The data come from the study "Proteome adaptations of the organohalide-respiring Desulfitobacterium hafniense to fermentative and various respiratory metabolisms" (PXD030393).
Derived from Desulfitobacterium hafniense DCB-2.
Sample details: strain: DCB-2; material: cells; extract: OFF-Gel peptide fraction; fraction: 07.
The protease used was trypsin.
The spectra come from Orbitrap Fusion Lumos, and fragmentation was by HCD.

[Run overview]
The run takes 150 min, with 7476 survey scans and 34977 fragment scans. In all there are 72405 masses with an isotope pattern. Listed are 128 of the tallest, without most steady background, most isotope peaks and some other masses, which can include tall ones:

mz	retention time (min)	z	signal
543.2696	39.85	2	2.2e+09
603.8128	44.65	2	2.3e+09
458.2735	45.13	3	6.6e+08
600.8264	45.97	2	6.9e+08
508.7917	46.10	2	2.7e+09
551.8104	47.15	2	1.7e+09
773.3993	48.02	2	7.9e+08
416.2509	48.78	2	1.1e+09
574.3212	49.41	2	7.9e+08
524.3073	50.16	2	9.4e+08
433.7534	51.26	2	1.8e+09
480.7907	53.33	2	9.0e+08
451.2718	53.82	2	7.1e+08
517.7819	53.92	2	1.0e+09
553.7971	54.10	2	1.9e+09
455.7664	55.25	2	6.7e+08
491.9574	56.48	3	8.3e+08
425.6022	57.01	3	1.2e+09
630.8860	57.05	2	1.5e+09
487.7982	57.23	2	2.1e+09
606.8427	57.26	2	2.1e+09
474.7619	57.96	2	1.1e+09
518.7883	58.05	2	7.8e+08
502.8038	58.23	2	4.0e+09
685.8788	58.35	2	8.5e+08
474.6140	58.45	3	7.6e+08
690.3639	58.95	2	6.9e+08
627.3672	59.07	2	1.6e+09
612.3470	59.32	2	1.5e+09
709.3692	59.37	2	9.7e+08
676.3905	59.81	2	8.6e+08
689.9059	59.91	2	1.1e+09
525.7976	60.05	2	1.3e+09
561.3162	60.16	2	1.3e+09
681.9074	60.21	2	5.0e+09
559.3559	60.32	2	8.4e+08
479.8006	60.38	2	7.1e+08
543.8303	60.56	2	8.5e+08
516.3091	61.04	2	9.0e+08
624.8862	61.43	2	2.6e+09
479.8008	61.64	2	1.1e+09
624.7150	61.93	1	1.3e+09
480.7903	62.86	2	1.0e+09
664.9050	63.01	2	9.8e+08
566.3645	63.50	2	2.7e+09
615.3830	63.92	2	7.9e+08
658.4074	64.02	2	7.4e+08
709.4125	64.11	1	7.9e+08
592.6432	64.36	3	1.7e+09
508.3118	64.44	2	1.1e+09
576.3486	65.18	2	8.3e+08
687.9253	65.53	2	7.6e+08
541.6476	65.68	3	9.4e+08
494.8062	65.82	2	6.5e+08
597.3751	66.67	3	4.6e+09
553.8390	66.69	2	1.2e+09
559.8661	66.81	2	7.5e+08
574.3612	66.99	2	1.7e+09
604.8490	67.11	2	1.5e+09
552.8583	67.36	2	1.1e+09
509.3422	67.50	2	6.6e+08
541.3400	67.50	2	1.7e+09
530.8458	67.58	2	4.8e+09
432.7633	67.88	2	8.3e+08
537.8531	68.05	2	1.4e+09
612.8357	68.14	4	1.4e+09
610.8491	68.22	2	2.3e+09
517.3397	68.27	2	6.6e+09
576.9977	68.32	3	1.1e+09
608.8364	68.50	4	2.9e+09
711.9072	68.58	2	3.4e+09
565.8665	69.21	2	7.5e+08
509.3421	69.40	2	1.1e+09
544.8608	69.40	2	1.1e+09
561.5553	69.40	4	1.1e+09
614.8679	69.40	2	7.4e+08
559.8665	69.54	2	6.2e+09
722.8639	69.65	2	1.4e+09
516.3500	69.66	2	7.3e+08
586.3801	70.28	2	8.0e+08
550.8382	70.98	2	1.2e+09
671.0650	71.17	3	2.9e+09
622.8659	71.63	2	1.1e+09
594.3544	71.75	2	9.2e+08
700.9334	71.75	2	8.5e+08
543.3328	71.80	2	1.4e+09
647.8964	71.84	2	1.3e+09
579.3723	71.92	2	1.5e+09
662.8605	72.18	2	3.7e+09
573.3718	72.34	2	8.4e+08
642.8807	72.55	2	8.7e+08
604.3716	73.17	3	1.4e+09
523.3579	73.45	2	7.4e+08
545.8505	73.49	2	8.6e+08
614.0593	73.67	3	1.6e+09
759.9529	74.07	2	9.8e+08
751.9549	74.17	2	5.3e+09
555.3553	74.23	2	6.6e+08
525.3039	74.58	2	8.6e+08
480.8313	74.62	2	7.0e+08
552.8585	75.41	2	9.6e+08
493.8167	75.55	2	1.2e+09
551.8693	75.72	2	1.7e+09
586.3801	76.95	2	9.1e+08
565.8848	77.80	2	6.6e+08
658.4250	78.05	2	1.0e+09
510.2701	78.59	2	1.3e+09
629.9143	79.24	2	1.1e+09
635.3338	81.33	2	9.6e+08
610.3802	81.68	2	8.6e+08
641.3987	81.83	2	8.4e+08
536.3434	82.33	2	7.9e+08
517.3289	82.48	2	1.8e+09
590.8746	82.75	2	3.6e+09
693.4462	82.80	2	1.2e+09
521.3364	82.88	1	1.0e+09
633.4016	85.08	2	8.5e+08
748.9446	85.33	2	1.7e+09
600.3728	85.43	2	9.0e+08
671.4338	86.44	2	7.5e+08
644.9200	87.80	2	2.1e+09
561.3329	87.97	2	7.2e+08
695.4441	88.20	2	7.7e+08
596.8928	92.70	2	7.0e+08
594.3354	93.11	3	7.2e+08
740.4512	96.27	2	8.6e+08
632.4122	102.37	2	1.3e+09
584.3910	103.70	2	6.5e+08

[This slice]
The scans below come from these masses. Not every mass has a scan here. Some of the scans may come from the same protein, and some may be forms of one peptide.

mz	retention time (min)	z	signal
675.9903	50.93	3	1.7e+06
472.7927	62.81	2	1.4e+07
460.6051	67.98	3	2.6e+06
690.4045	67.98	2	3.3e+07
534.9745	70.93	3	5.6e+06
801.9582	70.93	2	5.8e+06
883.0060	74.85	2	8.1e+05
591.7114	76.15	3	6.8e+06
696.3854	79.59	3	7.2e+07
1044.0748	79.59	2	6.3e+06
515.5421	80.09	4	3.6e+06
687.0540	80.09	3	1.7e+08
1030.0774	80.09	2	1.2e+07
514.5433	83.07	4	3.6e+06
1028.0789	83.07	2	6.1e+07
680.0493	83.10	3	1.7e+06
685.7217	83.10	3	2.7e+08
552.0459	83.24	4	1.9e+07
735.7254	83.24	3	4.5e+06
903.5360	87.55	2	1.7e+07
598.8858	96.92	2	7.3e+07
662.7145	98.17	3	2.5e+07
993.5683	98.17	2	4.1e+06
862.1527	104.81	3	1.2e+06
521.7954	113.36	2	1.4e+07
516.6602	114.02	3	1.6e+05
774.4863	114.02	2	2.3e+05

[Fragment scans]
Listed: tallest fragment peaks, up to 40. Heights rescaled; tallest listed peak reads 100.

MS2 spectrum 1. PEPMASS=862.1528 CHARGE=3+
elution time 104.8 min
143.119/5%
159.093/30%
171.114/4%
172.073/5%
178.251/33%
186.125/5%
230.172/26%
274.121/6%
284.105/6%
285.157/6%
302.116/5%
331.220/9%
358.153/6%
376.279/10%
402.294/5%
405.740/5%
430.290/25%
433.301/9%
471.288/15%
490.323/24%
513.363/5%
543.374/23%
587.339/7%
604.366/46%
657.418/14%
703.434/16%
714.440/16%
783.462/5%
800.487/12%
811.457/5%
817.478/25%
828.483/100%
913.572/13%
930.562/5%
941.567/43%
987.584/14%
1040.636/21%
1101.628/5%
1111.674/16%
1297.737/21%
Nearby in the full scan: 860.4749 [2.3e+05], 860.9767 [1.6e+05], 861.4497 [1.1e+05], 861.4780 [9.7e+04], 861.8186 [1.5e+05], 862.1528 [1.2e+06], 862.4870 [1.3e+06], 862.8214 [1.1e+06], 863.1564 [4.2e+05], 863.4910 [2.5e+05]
Ions assigned: 376.279 is y1 | 433.301 is y2 | 490.323 is y3 | 604.366 is y4 | 703.434 is y5 | 817.478 is y6 | 930.562 is y7 | 987.584 is y8 | 1101.628 is y9 | 331.220 is b1 | 430.290 is b2 | 543.374 is b3 | 657.418 is b4 | 714.440 is b5 | 828.483 is b6 | 941.567 is b7 | 1040.636 is b8 | 1111.674 is b9 | 1297.737 is b11 | 587.339 is y4-17 | 811.457 is b6-17 | 402.294 is a2 | 800.487 is a6 | 913.572 is a7 | 143.119 is int VA-28 | 171.114 is int VA | 172.073 is int NG | 274.121 is int DW-28 | 285.157 is int ING | 302.116 is int DW | 358.153 is int WNG | 159.093 is W immonium | 230.172 is intact tag
Proposed peptide: [TMT6plex]-TVINGNIVAADWNGLNVNGGK[TMT6plex] - 0.99
From: Major membrane immunogen, membrane-anchored lipoprotein (Dhaf_1503, B8FP30)

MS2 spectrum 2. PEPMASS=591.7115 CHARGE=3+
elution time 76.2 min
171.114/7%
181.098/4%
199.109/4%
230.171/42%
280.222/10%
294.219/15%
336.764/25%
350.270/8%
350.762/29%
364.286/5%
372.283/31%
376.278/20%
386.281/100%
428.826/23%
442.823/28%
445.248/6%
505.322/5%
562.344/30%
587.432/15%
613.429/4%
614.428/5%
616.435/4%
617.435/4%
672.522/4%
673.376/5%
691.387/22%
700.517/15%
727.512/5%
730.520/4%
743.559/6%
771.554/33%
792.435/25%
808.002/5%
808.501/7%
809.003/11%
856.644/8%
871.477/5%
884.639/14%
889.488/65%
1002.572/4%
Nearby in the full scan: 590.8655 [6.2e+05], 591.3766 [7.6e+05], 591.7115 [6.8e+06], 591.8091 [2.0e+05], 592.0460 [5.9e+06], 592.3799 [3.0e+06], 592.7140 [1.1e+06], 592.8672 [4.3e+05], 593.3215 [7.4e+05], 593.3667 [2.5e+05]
Ions assigned: 376.278 is y1 | 505.322 is y2 | 562.344 is y3 | 691.387 is y4 | 792.435 is y5 | 889.488 is y6 | 445.248 is y6(2+) | 1002.572 is y7 | 587.432 is b1 | 294.219 is b1(2+) | 700.517 is b2 | 350.762 is b2(2+) | 771.554 is b3 | 386.281 is b3(2+) | 884.639 is b4 | 442.823 is b4(2+) | 673.376 is y4-18 | 871.477 is y6-18 | 672.522 is a2 | 743.559 is a3 | 856.644 is a4 | 171.114 is int PT-28 | 181.098 is int PT-18 | 199.109 is int PT | 230.171 is intact tag
Proposed peptide: [TMT6plex]-K[TMT6plex]IAIPTEGEK[TMT6plex] - 0.99
From: Dinitrogenase iron-molybdenum cofactor biosynthesis protein (Dhaf_2758, B8FWH1)

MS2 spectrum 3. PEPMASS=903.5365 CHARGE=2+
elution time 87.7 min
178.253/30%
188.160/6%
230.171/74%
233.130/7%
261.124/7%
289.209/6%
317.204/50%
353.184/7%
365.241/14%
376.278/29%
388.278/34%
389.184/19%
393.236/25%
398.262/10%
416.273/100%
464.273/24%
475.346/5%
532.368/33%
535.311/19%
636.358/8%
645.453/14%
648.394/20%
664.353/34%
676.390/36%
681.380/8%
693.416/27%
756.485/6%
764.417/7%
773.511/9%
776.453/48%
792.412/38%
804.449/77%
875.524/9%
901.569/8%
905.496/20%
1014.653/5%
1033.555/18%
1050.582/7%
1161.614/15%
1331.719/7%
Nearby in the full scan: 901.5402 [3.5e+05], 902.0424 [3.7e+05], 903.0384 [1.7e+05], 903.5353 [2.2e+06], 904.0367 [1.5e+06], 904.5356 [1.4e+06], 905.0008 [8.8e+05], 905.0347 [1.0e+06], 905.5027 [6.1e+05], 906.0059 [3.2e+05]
Ions assigned: 376.278 is y1 | 475.346 is y2 | 532.368 is y3 | 645.453 is y4 | 773.511 is y5 | 901.569 is y6 | 1014.653 is y7 | 393.236 is b1 | 464.273 is b2 | 535.311 is b3 | 664.353 is b4 | 792.412 is b5 | 905.496 is b6 | 1033.555 is b7 | 1161.614 is b8 | 1331.719 is b10 | 756.485 is y5-17 | 365.241 is a1 | 636.358 is a4 | 764.417 is a5 | 230.171 is intact tag
Proposed peptide: [TMT6plex]-YAAEQLQQIGVK[TMT6plex] - 0.99
From: Hydroxypyruvate isomerase (Dhaf_1174, B8G117)

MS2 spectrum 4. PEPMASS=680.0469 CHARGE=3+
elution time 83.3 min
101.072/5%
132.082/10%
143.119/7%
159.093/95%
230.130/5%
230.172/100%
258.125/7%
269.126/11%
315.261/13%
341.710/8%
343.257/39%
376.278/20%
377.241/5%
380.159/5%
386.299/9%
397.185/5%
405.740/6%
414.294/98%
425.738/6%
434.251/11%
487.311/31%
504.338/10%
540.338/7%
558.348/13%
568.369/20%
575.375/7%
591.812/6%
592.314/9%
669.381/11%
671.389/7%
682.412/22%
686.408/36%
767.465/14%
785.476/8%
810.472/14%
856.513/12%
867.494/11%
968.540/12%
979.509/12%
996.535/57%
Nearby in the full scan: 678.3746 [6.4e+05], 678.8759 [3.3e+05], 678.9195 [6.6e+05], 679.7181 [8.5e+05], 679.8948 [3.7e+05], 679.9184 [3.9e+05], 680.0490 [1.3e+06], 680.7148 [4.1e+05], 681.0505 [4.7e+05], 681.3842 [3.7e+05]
Ions assigned: no ion series assigned
Proposed peptide: no reliable match

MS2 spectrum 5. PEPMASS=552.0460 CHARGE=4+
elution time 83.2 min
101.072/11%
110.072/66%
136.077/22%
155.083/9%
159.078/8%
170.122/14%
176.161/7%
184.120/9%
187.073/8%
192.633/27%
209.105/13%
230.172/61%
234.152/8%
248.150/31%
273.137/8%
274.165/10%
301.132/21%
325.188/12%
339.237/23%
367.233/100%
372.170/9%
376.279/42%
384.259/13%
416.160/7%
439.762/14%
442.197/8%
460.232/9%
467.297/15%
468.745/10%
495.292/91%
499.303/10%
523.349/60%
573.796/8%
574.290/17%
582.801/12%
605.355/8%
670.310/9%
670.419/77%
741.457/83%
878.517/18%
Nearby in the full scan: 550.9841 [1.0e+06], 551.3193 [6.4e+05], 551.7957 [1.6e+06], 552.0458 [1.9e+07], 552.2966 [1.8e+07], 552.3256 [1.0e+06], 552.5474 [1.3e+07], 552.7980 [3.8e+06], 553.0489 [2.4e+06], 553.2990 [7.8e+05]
Ions assigned: 376.279 is y1 | 523.349 is y2 | 670.419 is y3 | 741.457 is y4 | 878.517 is y5 | 439.762 is y5(2+) | 367.233 is b1 | 184.120 is b1(2+) | 495.292 is b2 | 248.150 is b2(2+) | 325.188 is b4(2+) | 468.745 is b7(2+) | 582.801 is b9(2+) | 460.232 is b7-17(2+) | 573.796 is b9-18(2+) | 574.290 is b9-17(2+) | 339.237 is a1 | 467.297 is a2 | 155.083 is int PG | 159.078 is int GT | 187.073 is int GE | 209.105 is int HA | 273.137 is int YH-28 | 301.132 is int YH | 372.170 is int YHA | 416.160 is int DYH | 442.197 is int PGTGE | 101.072 is Q immonium | 110.072 is H immonium | 136.077 is Y immonium | 230.172 is intact tag
Proposed peptide: [TMT6plex]-HQPGTGEIDYHAFFK[TMT6plex] - 0.99
From: Hydroxypyruvate isomerase (Dhaf_1174, B8G117)

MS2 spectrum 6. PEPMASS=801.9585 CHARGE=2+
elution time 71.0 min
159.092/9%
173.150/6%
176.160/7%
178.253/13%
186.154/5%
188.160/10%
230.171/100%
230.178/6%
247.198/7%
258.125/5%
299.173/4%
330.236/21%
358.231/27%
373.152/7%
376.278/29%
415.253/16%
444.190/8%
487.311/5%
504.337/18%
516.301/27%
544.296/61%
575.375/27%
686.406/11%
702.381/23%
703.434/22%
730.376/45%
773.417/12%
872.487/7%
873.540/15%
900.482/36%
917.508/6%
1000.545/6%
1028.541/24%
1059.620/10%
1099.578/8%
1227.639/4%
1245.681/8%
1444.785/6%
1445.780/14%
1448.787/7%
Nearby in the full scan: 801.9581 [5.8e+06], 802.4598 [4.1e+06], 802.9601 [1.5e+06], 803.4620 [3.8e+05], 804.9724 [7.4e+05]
Ions assigned: 376.278 is y1 | 504.337 is y2 | 575.375 is y3 | 703.434 is y4 | 873.540 is y6 | 1059.620 is y7 | 1245.681 is y9 | 358.231 is b1 | 415.253 is b2 | 544.296 is b3 | 730.376 is b4 | 900.482 is b6 | 1028.541 is b7 | 1099.578 is b8 | 1227.639 is b9 | 487.311 is y2-17 | 686.406 is y4-17 | 330.236 is a1 | 516.301 is a3 | 702.381 is a4 | 872.487 is a6 | 1000.545 is a7 | 258.125 is int WA | 299.173 is int AVQ | 373.152 is int GEW | 444.190 is int GEWA | 159.092 is W immonium | 230.171 is intact tag
Proposed peptide: [TMT6plex]-QGEWAVQAQK[TMT6plex] - 0.99
From: Major membrane immunogen, membrane-anchored lipoprotein (Dhaf_1503, B8FP30)

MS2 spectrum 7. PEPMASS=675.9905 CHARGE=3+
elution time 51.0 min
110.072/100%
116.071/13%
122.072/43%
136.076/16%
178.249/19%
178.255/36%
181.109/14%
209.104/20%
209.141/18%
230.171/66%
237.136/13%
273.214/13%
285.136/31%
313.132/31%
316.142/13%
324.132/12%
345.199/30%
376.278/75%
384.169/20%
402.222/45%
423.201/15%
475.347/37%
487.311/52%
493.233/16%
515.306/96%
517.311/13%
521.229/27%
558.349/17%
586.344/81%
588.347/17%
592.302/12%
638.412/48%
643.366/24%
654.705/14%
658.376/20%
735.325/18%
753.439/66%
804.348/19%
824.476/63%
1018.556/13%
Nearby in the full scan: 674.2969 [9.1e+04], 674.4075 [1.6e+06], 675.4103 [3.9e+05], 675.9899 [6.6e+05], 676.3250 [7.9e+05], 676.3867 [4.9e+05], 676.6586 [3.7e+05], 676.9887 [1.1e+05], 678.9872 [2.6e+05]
Ions assigned: no ion series assigned
Proposed peptide: no confident match

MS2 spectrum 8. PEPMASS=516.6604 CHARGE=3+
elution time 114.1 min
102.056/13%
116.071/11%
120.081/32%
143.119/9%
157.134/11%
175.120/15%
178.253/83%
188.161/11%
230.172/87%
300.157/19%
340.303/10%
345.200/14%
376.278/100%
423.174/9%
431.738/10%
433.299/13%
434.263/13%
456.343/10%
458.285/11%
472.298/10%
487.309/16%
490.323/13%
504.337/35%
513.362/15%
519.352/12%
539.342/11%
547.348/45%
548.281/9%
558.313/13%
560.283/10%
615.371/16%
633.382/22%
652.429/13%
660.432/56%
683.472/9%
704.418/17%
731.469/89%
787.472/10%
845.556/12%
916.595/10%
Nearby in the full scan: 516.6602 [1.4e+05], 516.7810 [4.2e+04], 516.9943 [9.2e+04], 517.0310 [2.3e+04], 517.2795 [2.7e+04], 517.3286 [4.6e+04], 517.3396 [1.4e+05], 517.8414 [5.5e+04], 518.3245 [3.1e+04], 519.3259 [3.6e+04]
Ions assigned: 376.278 is y1 | 504.337 is y2 | 633.382 is y3 | 704.418 is y4 | 434.263 is b2 | 547.348 is b3 | 660.432 is b4 | 731.469 is b5 | 487.309 is y2-17 | 615.371 is y3-18 | 519.352 is a3 | 102.056 is E immonium | 120.081 is F immonium | 230.172 is intact tag
Proposed peptide: [TMT6plex]-FGLLALAEQK[TMT6plex] - 0.99
From: Sigma54 specific transcriptional regulator, Fis family (Dhaf_2983, B8FYT3)

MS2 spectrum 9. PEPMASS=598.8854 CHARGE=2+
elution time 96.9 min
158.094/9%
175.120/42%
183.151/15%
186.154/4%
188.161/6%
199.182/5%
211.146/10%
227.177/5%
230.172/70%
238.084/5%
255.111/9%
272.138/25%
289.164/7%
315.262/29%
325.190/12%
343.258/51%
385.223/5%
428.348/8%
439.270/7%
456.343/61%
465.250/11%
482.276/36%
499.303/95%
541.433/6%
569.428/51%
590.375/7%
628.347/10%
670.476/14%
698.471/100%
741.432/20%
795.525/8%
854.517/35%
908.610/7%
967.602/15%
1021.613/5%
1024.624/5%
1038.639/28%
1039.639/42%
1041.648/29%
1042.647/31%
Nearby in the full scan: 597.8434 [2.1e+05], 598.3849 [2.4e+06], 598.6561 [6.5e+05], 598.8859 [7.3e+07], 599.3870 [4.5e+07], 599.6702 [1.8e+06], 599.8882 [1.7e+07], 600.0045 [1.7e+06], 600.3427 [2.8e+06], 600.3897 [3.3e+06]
Ions assigned: 175.120 is y1 | 289.164 is y2 | 499.303 is y4 | 628.347 is y5 | 741.432 is y6 | 854.517 is y7 | 343.258 is b1 | 456.343 is b2 | 569.428 is b3 | 698.471 is b4 | 795.525 is b5 | 908.610 is b6 | 158.094 is y1-17 | 272.138 is y2-17 | 385.223 is y3-17 | 482.276 is y4-17 | 315.262 is a1 | 428.348 is a2 | 541.433 is a3 | 670.476 is a4 | 590.375 is p-17(2+) | 183.151 is int PL-28 | 199.182 is int LL-28 | 211.146 is int PL | 227.177 is int LL | 325.190 is int PLN | 230.172 is intact tag
Proposed peptide: [TMT6plex]-LLLEPLNR - 0.99
From: Hydroxypyruvate isomerase (Dhaf_1174, B8G117)

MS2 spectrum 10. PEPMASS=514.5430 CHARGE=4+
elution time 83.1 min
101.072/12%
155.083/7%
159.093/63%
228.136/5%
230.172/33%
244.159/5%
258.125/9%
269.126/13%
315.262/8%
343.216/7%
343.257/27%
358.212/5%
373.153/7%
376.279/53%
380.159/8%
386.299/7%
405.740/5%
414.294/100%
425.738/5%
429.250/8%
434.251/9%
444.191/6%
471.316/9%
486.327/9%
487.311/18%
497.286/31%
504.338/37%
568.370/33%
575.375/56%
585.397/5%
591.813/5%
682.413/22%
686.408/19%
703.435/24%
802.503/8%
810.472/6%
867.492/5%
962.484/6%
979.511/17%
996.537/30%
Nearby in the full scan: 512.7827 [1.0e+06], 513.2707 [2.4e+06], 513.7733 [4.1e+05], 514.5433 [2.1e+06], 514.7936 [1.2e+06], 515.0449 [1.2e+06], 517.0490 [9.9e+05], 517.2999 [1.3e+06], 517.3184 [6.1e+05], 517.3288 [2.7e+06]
Against scan 6, the neutral mass is about 452.24 Da heavier. Recurring here: scan 6's y1, y2, y3 and y4. Moved by the same mass: scan 6's b1 to 810.472 (b6 here), b2 to 867.492 (b7 here), b3 to 996.537 (b8 here).
Ions assigned: 376.279 is y1 | 504.338 is y2 | 575.375 is y3 | 703.435 is y4 | 802.503 is y5 | 343.257 is b1 | 414.294 is b2 | 568.370 is b4 | 682.413 is b5 | 810.472 is b6 | 867.492 is b7 | 996.537 is b8 | 486.327 is y2-18 | 487.311 is y2-17 | 244.159 is y2-17(2+) | 686.408 is y4-17 | 979.511 is b8-17 | 315.262 is a1 | 386.299 is a2 | 155.083 is int PG | 228.136 is int VQ | 258.125 is int WA | 269.126 is int PGN | 373.153 is int GEW | 444.191 is int GEWA | 101.072 is Q immonium | 159.093 is W immonium | 230.172 is intact tag
Proposed peptide: [TMT6plex]-LAPGNQGEWAVQAQK[TMT6plex] - 0.99
From: Major membrane immunogen, membrane-anchored lipoprotein (Dhaf_1503, B8FP30)

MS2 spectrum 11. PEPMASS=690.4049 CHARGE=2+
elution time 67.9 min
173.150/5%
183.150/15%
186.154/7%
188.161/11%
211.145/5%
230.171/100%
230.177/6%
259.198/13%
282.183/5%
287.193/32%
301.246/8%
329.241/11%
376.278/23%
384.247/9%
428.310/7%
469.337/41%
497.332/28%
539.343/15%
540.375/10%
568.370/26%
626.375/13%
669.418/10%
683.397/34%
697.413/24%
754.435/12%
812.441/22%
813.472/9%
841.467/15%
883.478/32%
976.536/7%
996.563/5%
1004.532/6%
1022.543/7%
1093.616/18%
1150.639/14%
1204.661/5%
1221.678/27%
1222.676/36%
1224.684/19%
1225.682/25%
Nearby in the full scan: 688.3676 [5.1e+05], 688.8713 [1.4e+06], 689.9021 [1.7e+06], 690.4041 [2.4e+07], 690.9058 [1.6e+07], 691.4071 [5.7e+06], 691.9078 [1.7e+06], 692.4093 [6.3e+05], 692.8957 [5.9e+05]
Ions assigned: 376.278 is y1 | 539.343 is y2 | 626.375 is y3 | 683.397 is y4 | 812.441 is y5 | 883.478 is y6 | 996.563 is y7 | 1093.616 is y8 | 287.193 is b1 | 384.247 is b2 | 497.332 is b3 | 568.370 is b4 | 697.413 is b5 | 754.435 is b6 | 841.467 is b7 | 1004.532 is b8 | 259.198 is a1 | 469.337 is a3 | 540.375 is a4 | 669.418 is a5 | 813.472 is a7 | 976.536 is a8 | 183.150 is int PI-28 | 211.145 is int PI | 282.183 is int PIA | 230.171 is intact tag
Proposed peptide: [TMT6plex]-GPIAQ[Deamidated]GSYK[TMT6plex] - 0.99
From: Major membrane immunogen, membrane-anchored lipoprotein (Dhaf_1503, B8FP30)

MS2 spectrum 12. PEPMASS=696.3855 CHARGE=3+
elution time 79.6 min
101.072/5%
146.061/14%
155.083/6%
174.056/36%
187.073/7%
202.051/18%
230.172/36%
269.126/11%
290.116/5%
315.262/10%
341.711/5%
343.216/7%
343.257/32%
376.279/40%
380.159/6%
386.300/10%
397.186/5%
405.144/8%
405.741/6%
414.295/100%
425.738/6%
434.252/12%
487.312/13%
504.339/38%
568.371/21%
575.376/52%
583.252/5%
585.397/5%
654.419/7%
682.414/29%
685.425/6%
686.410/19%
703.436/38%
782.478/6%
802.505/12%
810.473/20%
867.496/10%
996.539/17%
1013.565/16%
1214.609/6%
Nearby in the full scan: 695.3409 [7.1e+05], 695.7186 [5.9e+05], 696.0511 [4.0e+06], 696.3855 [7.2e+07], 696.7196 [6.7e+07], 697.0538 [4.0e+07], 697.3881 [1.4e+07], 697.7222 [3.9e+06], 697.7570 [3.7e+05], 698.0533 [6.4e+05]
Relative to scan 10, this peptide measures about 31.99 Da heavier. The peaks in common include scan 10's b6, b7, b8, y1, y2, y3, y4 and y5.
Ions assigned: 376.279 is y1 | 504.339 is y2 | 575.376 is y3 | 703.436 is y4 | 802.505 is y5 | 343.257 is b1 | 414.295 is b2 | 568.371 is b4 | 682.414 is b5 | 810.473 is b6 | 867.496 is b7 | 996.539 is b8 | 1214.609 is b9 | 487.312 is y2-17 | 685.425 is y4-18 | 686.410 is y4-17 | 315.262 is a1 | 386.300 is a2 | 654.419 is a5 | 782.478 is a6 | 155.083 is int PG | 187.073 is int GE | 269.126 is int PGN | 290.116 is int W[Dioxidation]A | 397.186 is int PGNQ | 405.144 is int GEW[Dioxidation] | 583.252 is int PGNQGE | 101.072 is Q immonium | 230.172 is intact tag
Proposed peptide: [TMT6plex]-LAPGNQGEW[Dioxidation]AVQAQK[TMT6plex] - 0.90
From: Major membrane immunogen, membrane-anchored lipoprotein (Dhaf_1503, B8FP30)

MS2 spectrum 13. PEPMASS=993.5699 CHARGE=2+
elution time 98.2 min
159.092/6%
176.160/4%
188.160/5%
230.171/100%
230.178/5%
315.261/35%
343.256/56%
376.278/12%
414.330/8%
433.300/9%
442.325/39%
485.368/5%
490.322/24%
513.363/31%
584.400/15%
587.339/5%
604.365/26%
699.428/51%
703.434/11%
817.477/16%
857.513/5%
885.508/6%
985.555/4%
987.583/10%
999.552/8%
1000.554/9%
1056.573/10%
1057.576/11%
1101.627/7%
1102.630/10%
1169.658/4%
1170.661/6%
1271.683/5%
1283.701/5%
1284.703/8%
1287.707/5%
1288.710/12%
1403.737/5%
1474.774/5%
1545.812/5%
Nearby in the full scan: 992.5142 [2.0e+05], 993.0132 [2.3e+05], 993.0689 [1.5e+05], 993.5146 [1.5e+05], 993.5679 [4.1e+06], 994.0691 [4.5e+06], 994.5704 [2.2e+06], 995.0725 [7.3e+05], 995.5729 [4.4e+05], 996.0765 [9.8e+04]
Against scan 1, the neutral mass is about 598.31 Da lighter. The peaks in common include scan 1's y1, y2, y3, y4, y5, y6, y8 and y9. Shifted by that mass: that scan's b7 to 343.256 (b1 here), b8 to 442.325 (b2 here), b9 to 513.363 (b3 here), b11 to 699.428 (b5 here).
Ions assigned: 376.278 is y1 | 433.300 is y2 | 490.322 is y3 | 604.365 is y4 | 703.434 is y5 | 817.477 is y6 | 987.583 is y8 | 1101.627 is y9 | 1287.707 is y10 | 343.256 is b1 | 442.325 is b2 | 513.363 is b3 | 584.400 is b4 | 699.428 is b5 | 885.508 is b6 | 999.552 is b7 | 1056.573 is b8 | 1169.658 is b9 | 1283.701 is b10 | 587.339 is y4-17 | 315.261 is a1 | 414.330 is a2 | 485.368 is a3 | 857.513 is a6 | 159.092 is W immonium | 230.171 is intact tag | 1000.554 is b7 iso1 | 1057.576 is b8 iso1 | 1170.661 is b9 iso1 | 1284.703 is b10 iso1
Proposed peptide: [TMT6plex]-IVAADWNGLNVNGGK[TMT6plex] - 0.99
From: Major membrane immunogen, membrane-anchored lipoprotein (Dhaf_1503, B8FP30)

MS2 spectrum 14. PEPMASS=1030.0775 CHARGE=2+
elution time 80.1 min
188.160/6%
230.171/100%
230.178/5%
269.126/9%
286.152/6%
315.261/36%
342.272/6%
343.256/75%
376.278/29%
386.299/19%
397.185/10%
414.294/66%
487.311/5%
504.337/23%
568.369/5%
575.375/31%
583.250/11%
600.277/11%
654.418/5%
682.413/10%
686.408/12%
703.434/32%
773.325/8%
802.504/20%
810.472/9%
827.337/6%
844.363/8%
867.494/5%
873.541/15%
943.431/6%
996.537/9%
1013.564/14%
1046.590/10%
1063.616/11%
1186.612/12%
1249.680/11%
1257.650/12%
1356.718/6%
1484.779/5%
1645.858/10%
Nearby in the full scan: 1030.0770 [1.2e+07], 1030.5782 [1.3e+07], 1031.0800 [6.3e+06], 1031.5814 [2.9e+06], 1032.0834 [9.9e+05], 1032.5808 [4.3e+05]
Compared with scan 10, the neutral mass is about 4.00 Da heavier. Recurring here: scan 10's b6, b7, b8, y1, y2, y3, y4 and y5.
Ions assigned: 376.278 is y1 | 504.337 is y2 | 575.375 is y3 | 703.434 is y4 | 802.504 is y5 | 873.541 is y6 | 1063.616 is y7 | 1249.680 is y9 | 1645.858 is y13 | 343.256 is b1 | 414.294 is b2 | 568.369 is b4 | 682.413 is b5 | 810.472 is b6 | 867.494 is b7 | 996.537 is b8 | 1186.612 is b9 | 1257.650 is b10 | 1356.718 is b11 | 1484.779 is b12 | 487.311 is y2-17 | 686.408 is y4-17 | 1046.590 is y7-17 | 315.261 is a1 | 386.299 is a2 | 654.418 is a5 | 269.126 is int PGN | 397.185 is int PGNQ | 583.250 is int PGNQGE | 230.171 is intact tag
Proposed peptide: [TMT6plex]-LAPGNQGEW[Trp->Kynurenin]AVQAQK[TMT6plex] - 0.90
From: Major membrane immunogen, membrane-anchored lipoprotein (Dhaf_1503, B8FP30)

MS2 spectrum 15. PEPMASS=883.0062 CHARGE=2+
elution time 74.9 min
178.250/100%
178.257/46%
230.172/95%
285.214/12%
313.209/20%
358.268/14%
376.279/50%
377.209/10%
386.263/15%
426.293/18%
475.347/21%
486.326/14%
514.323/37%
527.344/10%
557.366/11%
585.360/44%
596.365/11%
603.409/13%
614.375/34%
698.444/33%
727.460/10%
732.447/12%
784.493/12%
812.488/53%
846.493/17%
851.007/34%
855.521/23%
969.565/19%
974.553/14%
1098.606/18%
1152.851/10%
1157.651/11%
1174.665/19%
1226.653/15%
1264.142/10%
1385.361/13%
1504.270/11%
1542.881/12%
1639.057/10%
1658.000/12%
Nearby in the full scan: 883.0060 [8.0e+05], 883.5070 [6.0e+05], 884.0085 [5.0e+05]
Ions assigned: 376.279 is y1 | 475.347 is y2 | 603.409 is y3 | 732.447 is y4 | 846.493 is y5 | 974.553 is y6 | 1174.665 is y8 | 377.209 is b1 | 358.268 is y1-18 | 1157.651 is y8-17 | 426.293 is b2-64 | 527.344 is b3-64 | 614.375 is b4-64 | 727.460 is b5-64 | 855.521 is b6-64 | 969.565 is b7-64 | 1098.606 is b8-64 | 851.007 is p-64(2+) | 230.172 is intact tag
Proposed peptide: [TMT6plex]-M[Oxidation]LTSLQNEQVK[TMT6plex] - 0.98
From: tRNA/rRNA methyltransferase (SpoU) (Dhaf_0218, B8FZK3)

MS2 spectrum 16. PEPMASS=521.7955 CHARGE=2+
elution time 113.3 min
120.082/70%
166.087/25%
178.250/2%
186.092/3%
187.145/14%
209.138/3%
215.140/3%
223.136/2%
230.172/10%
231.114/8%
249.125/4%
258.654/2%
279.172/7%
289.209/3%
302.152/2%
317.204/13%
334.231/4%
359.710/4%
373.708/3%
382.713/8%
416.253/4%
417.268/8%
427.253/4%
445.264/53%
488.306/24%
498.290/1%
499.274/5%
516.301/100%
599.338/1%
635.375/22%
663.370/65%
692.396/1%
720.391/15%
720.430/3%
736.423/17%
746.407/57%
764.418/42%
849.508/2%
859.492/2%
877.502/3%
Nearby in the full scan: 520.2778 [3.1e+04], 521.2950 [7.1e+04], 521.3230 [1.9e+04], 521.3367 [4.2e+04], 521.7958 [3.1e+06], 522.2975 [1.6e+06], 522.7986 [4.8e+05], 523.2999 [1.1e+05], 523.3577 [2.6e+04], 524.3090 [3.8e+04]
Ions assigned: 166.087 is y1 | 279.172 is y2 | 317.204 is b1 | 445.264 is b2 | 516.301 is b3 | 663.370 is b4 | 764.418 is b5 | 877.502 is b6 | 427.253 is b2-18 | 498.290 is b3-18 | 499.274 is b3-17 | 746.407 is b5-18 | 859.492 is b6-18 | 289.209 is a1 | 417.268 is a2 | 488.306 is a3 | 635.375 is a4 | 736.423 is a5 | 849.508 is a6 | 187.145 is int TL-28 | 215.140 is int TL | 231.114 is int FT-18 | 249.125 is int FT | 120.082 is F immonium | 230.172 is intact tag
Proposed peptide: [TMT6plex]-SQAFTLF - 0.99
From: Dinitrogenase iron-molybdenum cofactor biosynthesis protein (Dhaf_2758, B8FWH1)

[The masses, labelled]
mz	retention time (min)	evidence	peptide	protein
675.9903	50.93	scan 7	not assigned	-
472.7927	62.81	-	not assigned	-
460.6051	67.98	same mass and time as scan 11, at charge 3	[TMT6plex]-GPIAQ[Deamidated]GSYK[TMT6plex]	Major membrane immunogen, membrane-anchored lipoprotein (B8FP30)
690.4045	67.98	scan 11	[TMT6plex]-GPIAQ[Deamidated]GSYK[TMT6plex]	Major membrane immunogen, membrane-anchored lipoprotein (B8FP30)
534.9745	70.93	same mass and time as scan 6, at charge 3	[TMT6plex]-QGEWAVQAQK[TMT6plex]	Major membrane immunogen, membrane-anchored lipoprotein (B8FP30)
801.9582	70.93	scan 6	[TMT6plex]-QGEWAVQAQK[TMT6plex]	Major membrane immunogen, membrane-anchored lipoprotein (B8FP30)
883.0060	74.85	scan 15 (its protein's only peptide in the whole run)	[TMT6plex]-M[Oxidation]LTSLQNEQVK[TMT6plex]	tRNA/rRNA methyltransferase (SpoU) (B8FZK3) (rests on one peptide)
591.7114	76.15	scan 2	[TMT6plex]-K[TMT6plex]IAIPTEGEK[TMT6plex]	Dinitrogenase iron-molybdenum cofactor biosynthesis protein (B8FWH1)
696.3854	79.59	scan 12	[TMT6plex]-LAPGNQGEW[Dioxidation]AVQAQK[TMT6plex]	Major membrane immunogen, membrane-anchored lipoprotein (B8FP30)
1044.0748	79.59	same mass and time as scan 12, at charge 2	[TMT6plex]-LAPGNQGEW[Dioxidation]AVQAQK[TMT6plex]	Major membrane immunogen, membrane-anchored lipoprotein (B8FP30)
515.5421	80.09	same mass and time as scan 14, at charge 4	[TMT6plex]-LAPGNQGEW[Trp->Kynurenin]AVQAQK[TMT6plex]	Major membrane immunogen, membrane-anchored lipoprotein (B8FP30)
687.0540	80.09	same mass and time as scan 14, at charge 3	[TMT6plex]-LAPGNQGEW[Trp->Kynurenin]AVQAQK[TMT6plex]	Major membrane immunogen, membrane-anchored lipoprotein (B8FP30)
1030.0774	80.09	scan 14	[TMT6plex]-LAPGNQGEW[Trp->Kynurenin]AVQAQK[TMT6plex]	Major membrane immunogen, membrane-anchored lipoprotein (B8FP30)
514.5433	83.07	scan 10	[TMT6plex]-LAPGNQGEWAVQAQK[TMT6plex]	Major membrane immunogen, membrane-anchored lipoprotein (B8FP30)
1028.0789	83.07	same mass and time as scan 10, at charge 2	[TMT6plex]-LAPGNQGEWAVQAQK[TMT6plex]	Major membrane immunogen, membrane-anchored lipoprotein (B8FP30)
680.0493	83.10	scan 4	not assigned	-
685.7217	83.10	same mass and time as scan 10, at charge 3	[TMT6plex]-LAPGNQGEWAVQAQK[TMT6plex]	Major membrane immunogen, membrane-anchored lipoprotein (B8FP30)
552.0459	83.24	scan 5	[TMT6plex]-HQPGTGEIDYHAFFK[TMT6plex]	Hydroxypyruvate isomerase (B8G117)
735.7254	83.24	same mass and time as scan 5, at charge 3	[TMT6plex]-HQPGTGEIDYHAFFK[TMT6plex]	Hydroxypyruvate isomerase (B8G117)
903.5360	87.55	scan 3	[TMT6plex]-YAAEQLQQIGVK[TMT6plex]	Hydroxypyruvate isomerase (B8G117)
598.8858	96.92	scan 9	[TMT6plex]-LLLEPLNR	Hydroxypyruvate isomerase (B8G117)
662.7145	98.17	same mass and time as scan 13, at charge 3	[TMT6plex]-IVAADWNGLNVNGGK[TMT6plex]	Major membrane immunogen, membrane-anchored lipoprotein (B8FP30)
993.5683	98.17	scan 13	[TMT6plex]-IVAADWNGLNVNGGK[TMT6plex]	Major membrane immunogen, membrane-anchored lipoprotein (B8FP30)
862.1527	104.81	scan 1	[TMT6plex]-TVINGNIVAADWNGLNVNGGK[TMT6plex]	Major membrane immunogen, membrane-anchored lipoprotein (B8FP30)
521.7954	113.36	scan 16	[TMT6plex]-SQAFTLF	Dinitrogenase iron-molybdenum cofactor biosynthesis protein (B8FWH1)
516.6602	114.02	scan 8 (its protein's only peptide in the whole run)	[TMT6plex]-FGLLALAEQK[TMT6plex]	Sigma54 specific transcriptional regulator, Fis family (B8FYT3) (rests on one peptide)
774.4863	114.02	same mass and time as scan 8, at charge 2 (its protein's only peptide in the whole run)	[TMT6plex]-FGLLALAEQK[TMT6plex]	Sigma54 specific transcriptional regulator, Fis family (B8FYT3) (rests on one peptide)

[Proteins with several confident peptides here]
- Scans 1, 6, 10, 11, 12, 13 and 14: 5 peptides of Major membrane immunogen, membrane-anchored lipoprotein (Dhaf_1503, B8FP30). These scans cover residues 193-213, 289-297 and 353-367 of its 415 residues.
- Scans 2 and 16: 2 peptides of Dinitrogenase iron-molybdenum cofactor biosynthesis protein (Dhaf_2758, B8FWH1). These scans cover residues 4-13 and 21-27 of its 132 residues.
- Scans 3, 5 and 9: 3 peptides of Hydroxypyruvate isomerase (Dhaf_1174, B8G117). These scans cover residues 132-151 and 216-230 of its 262 residues.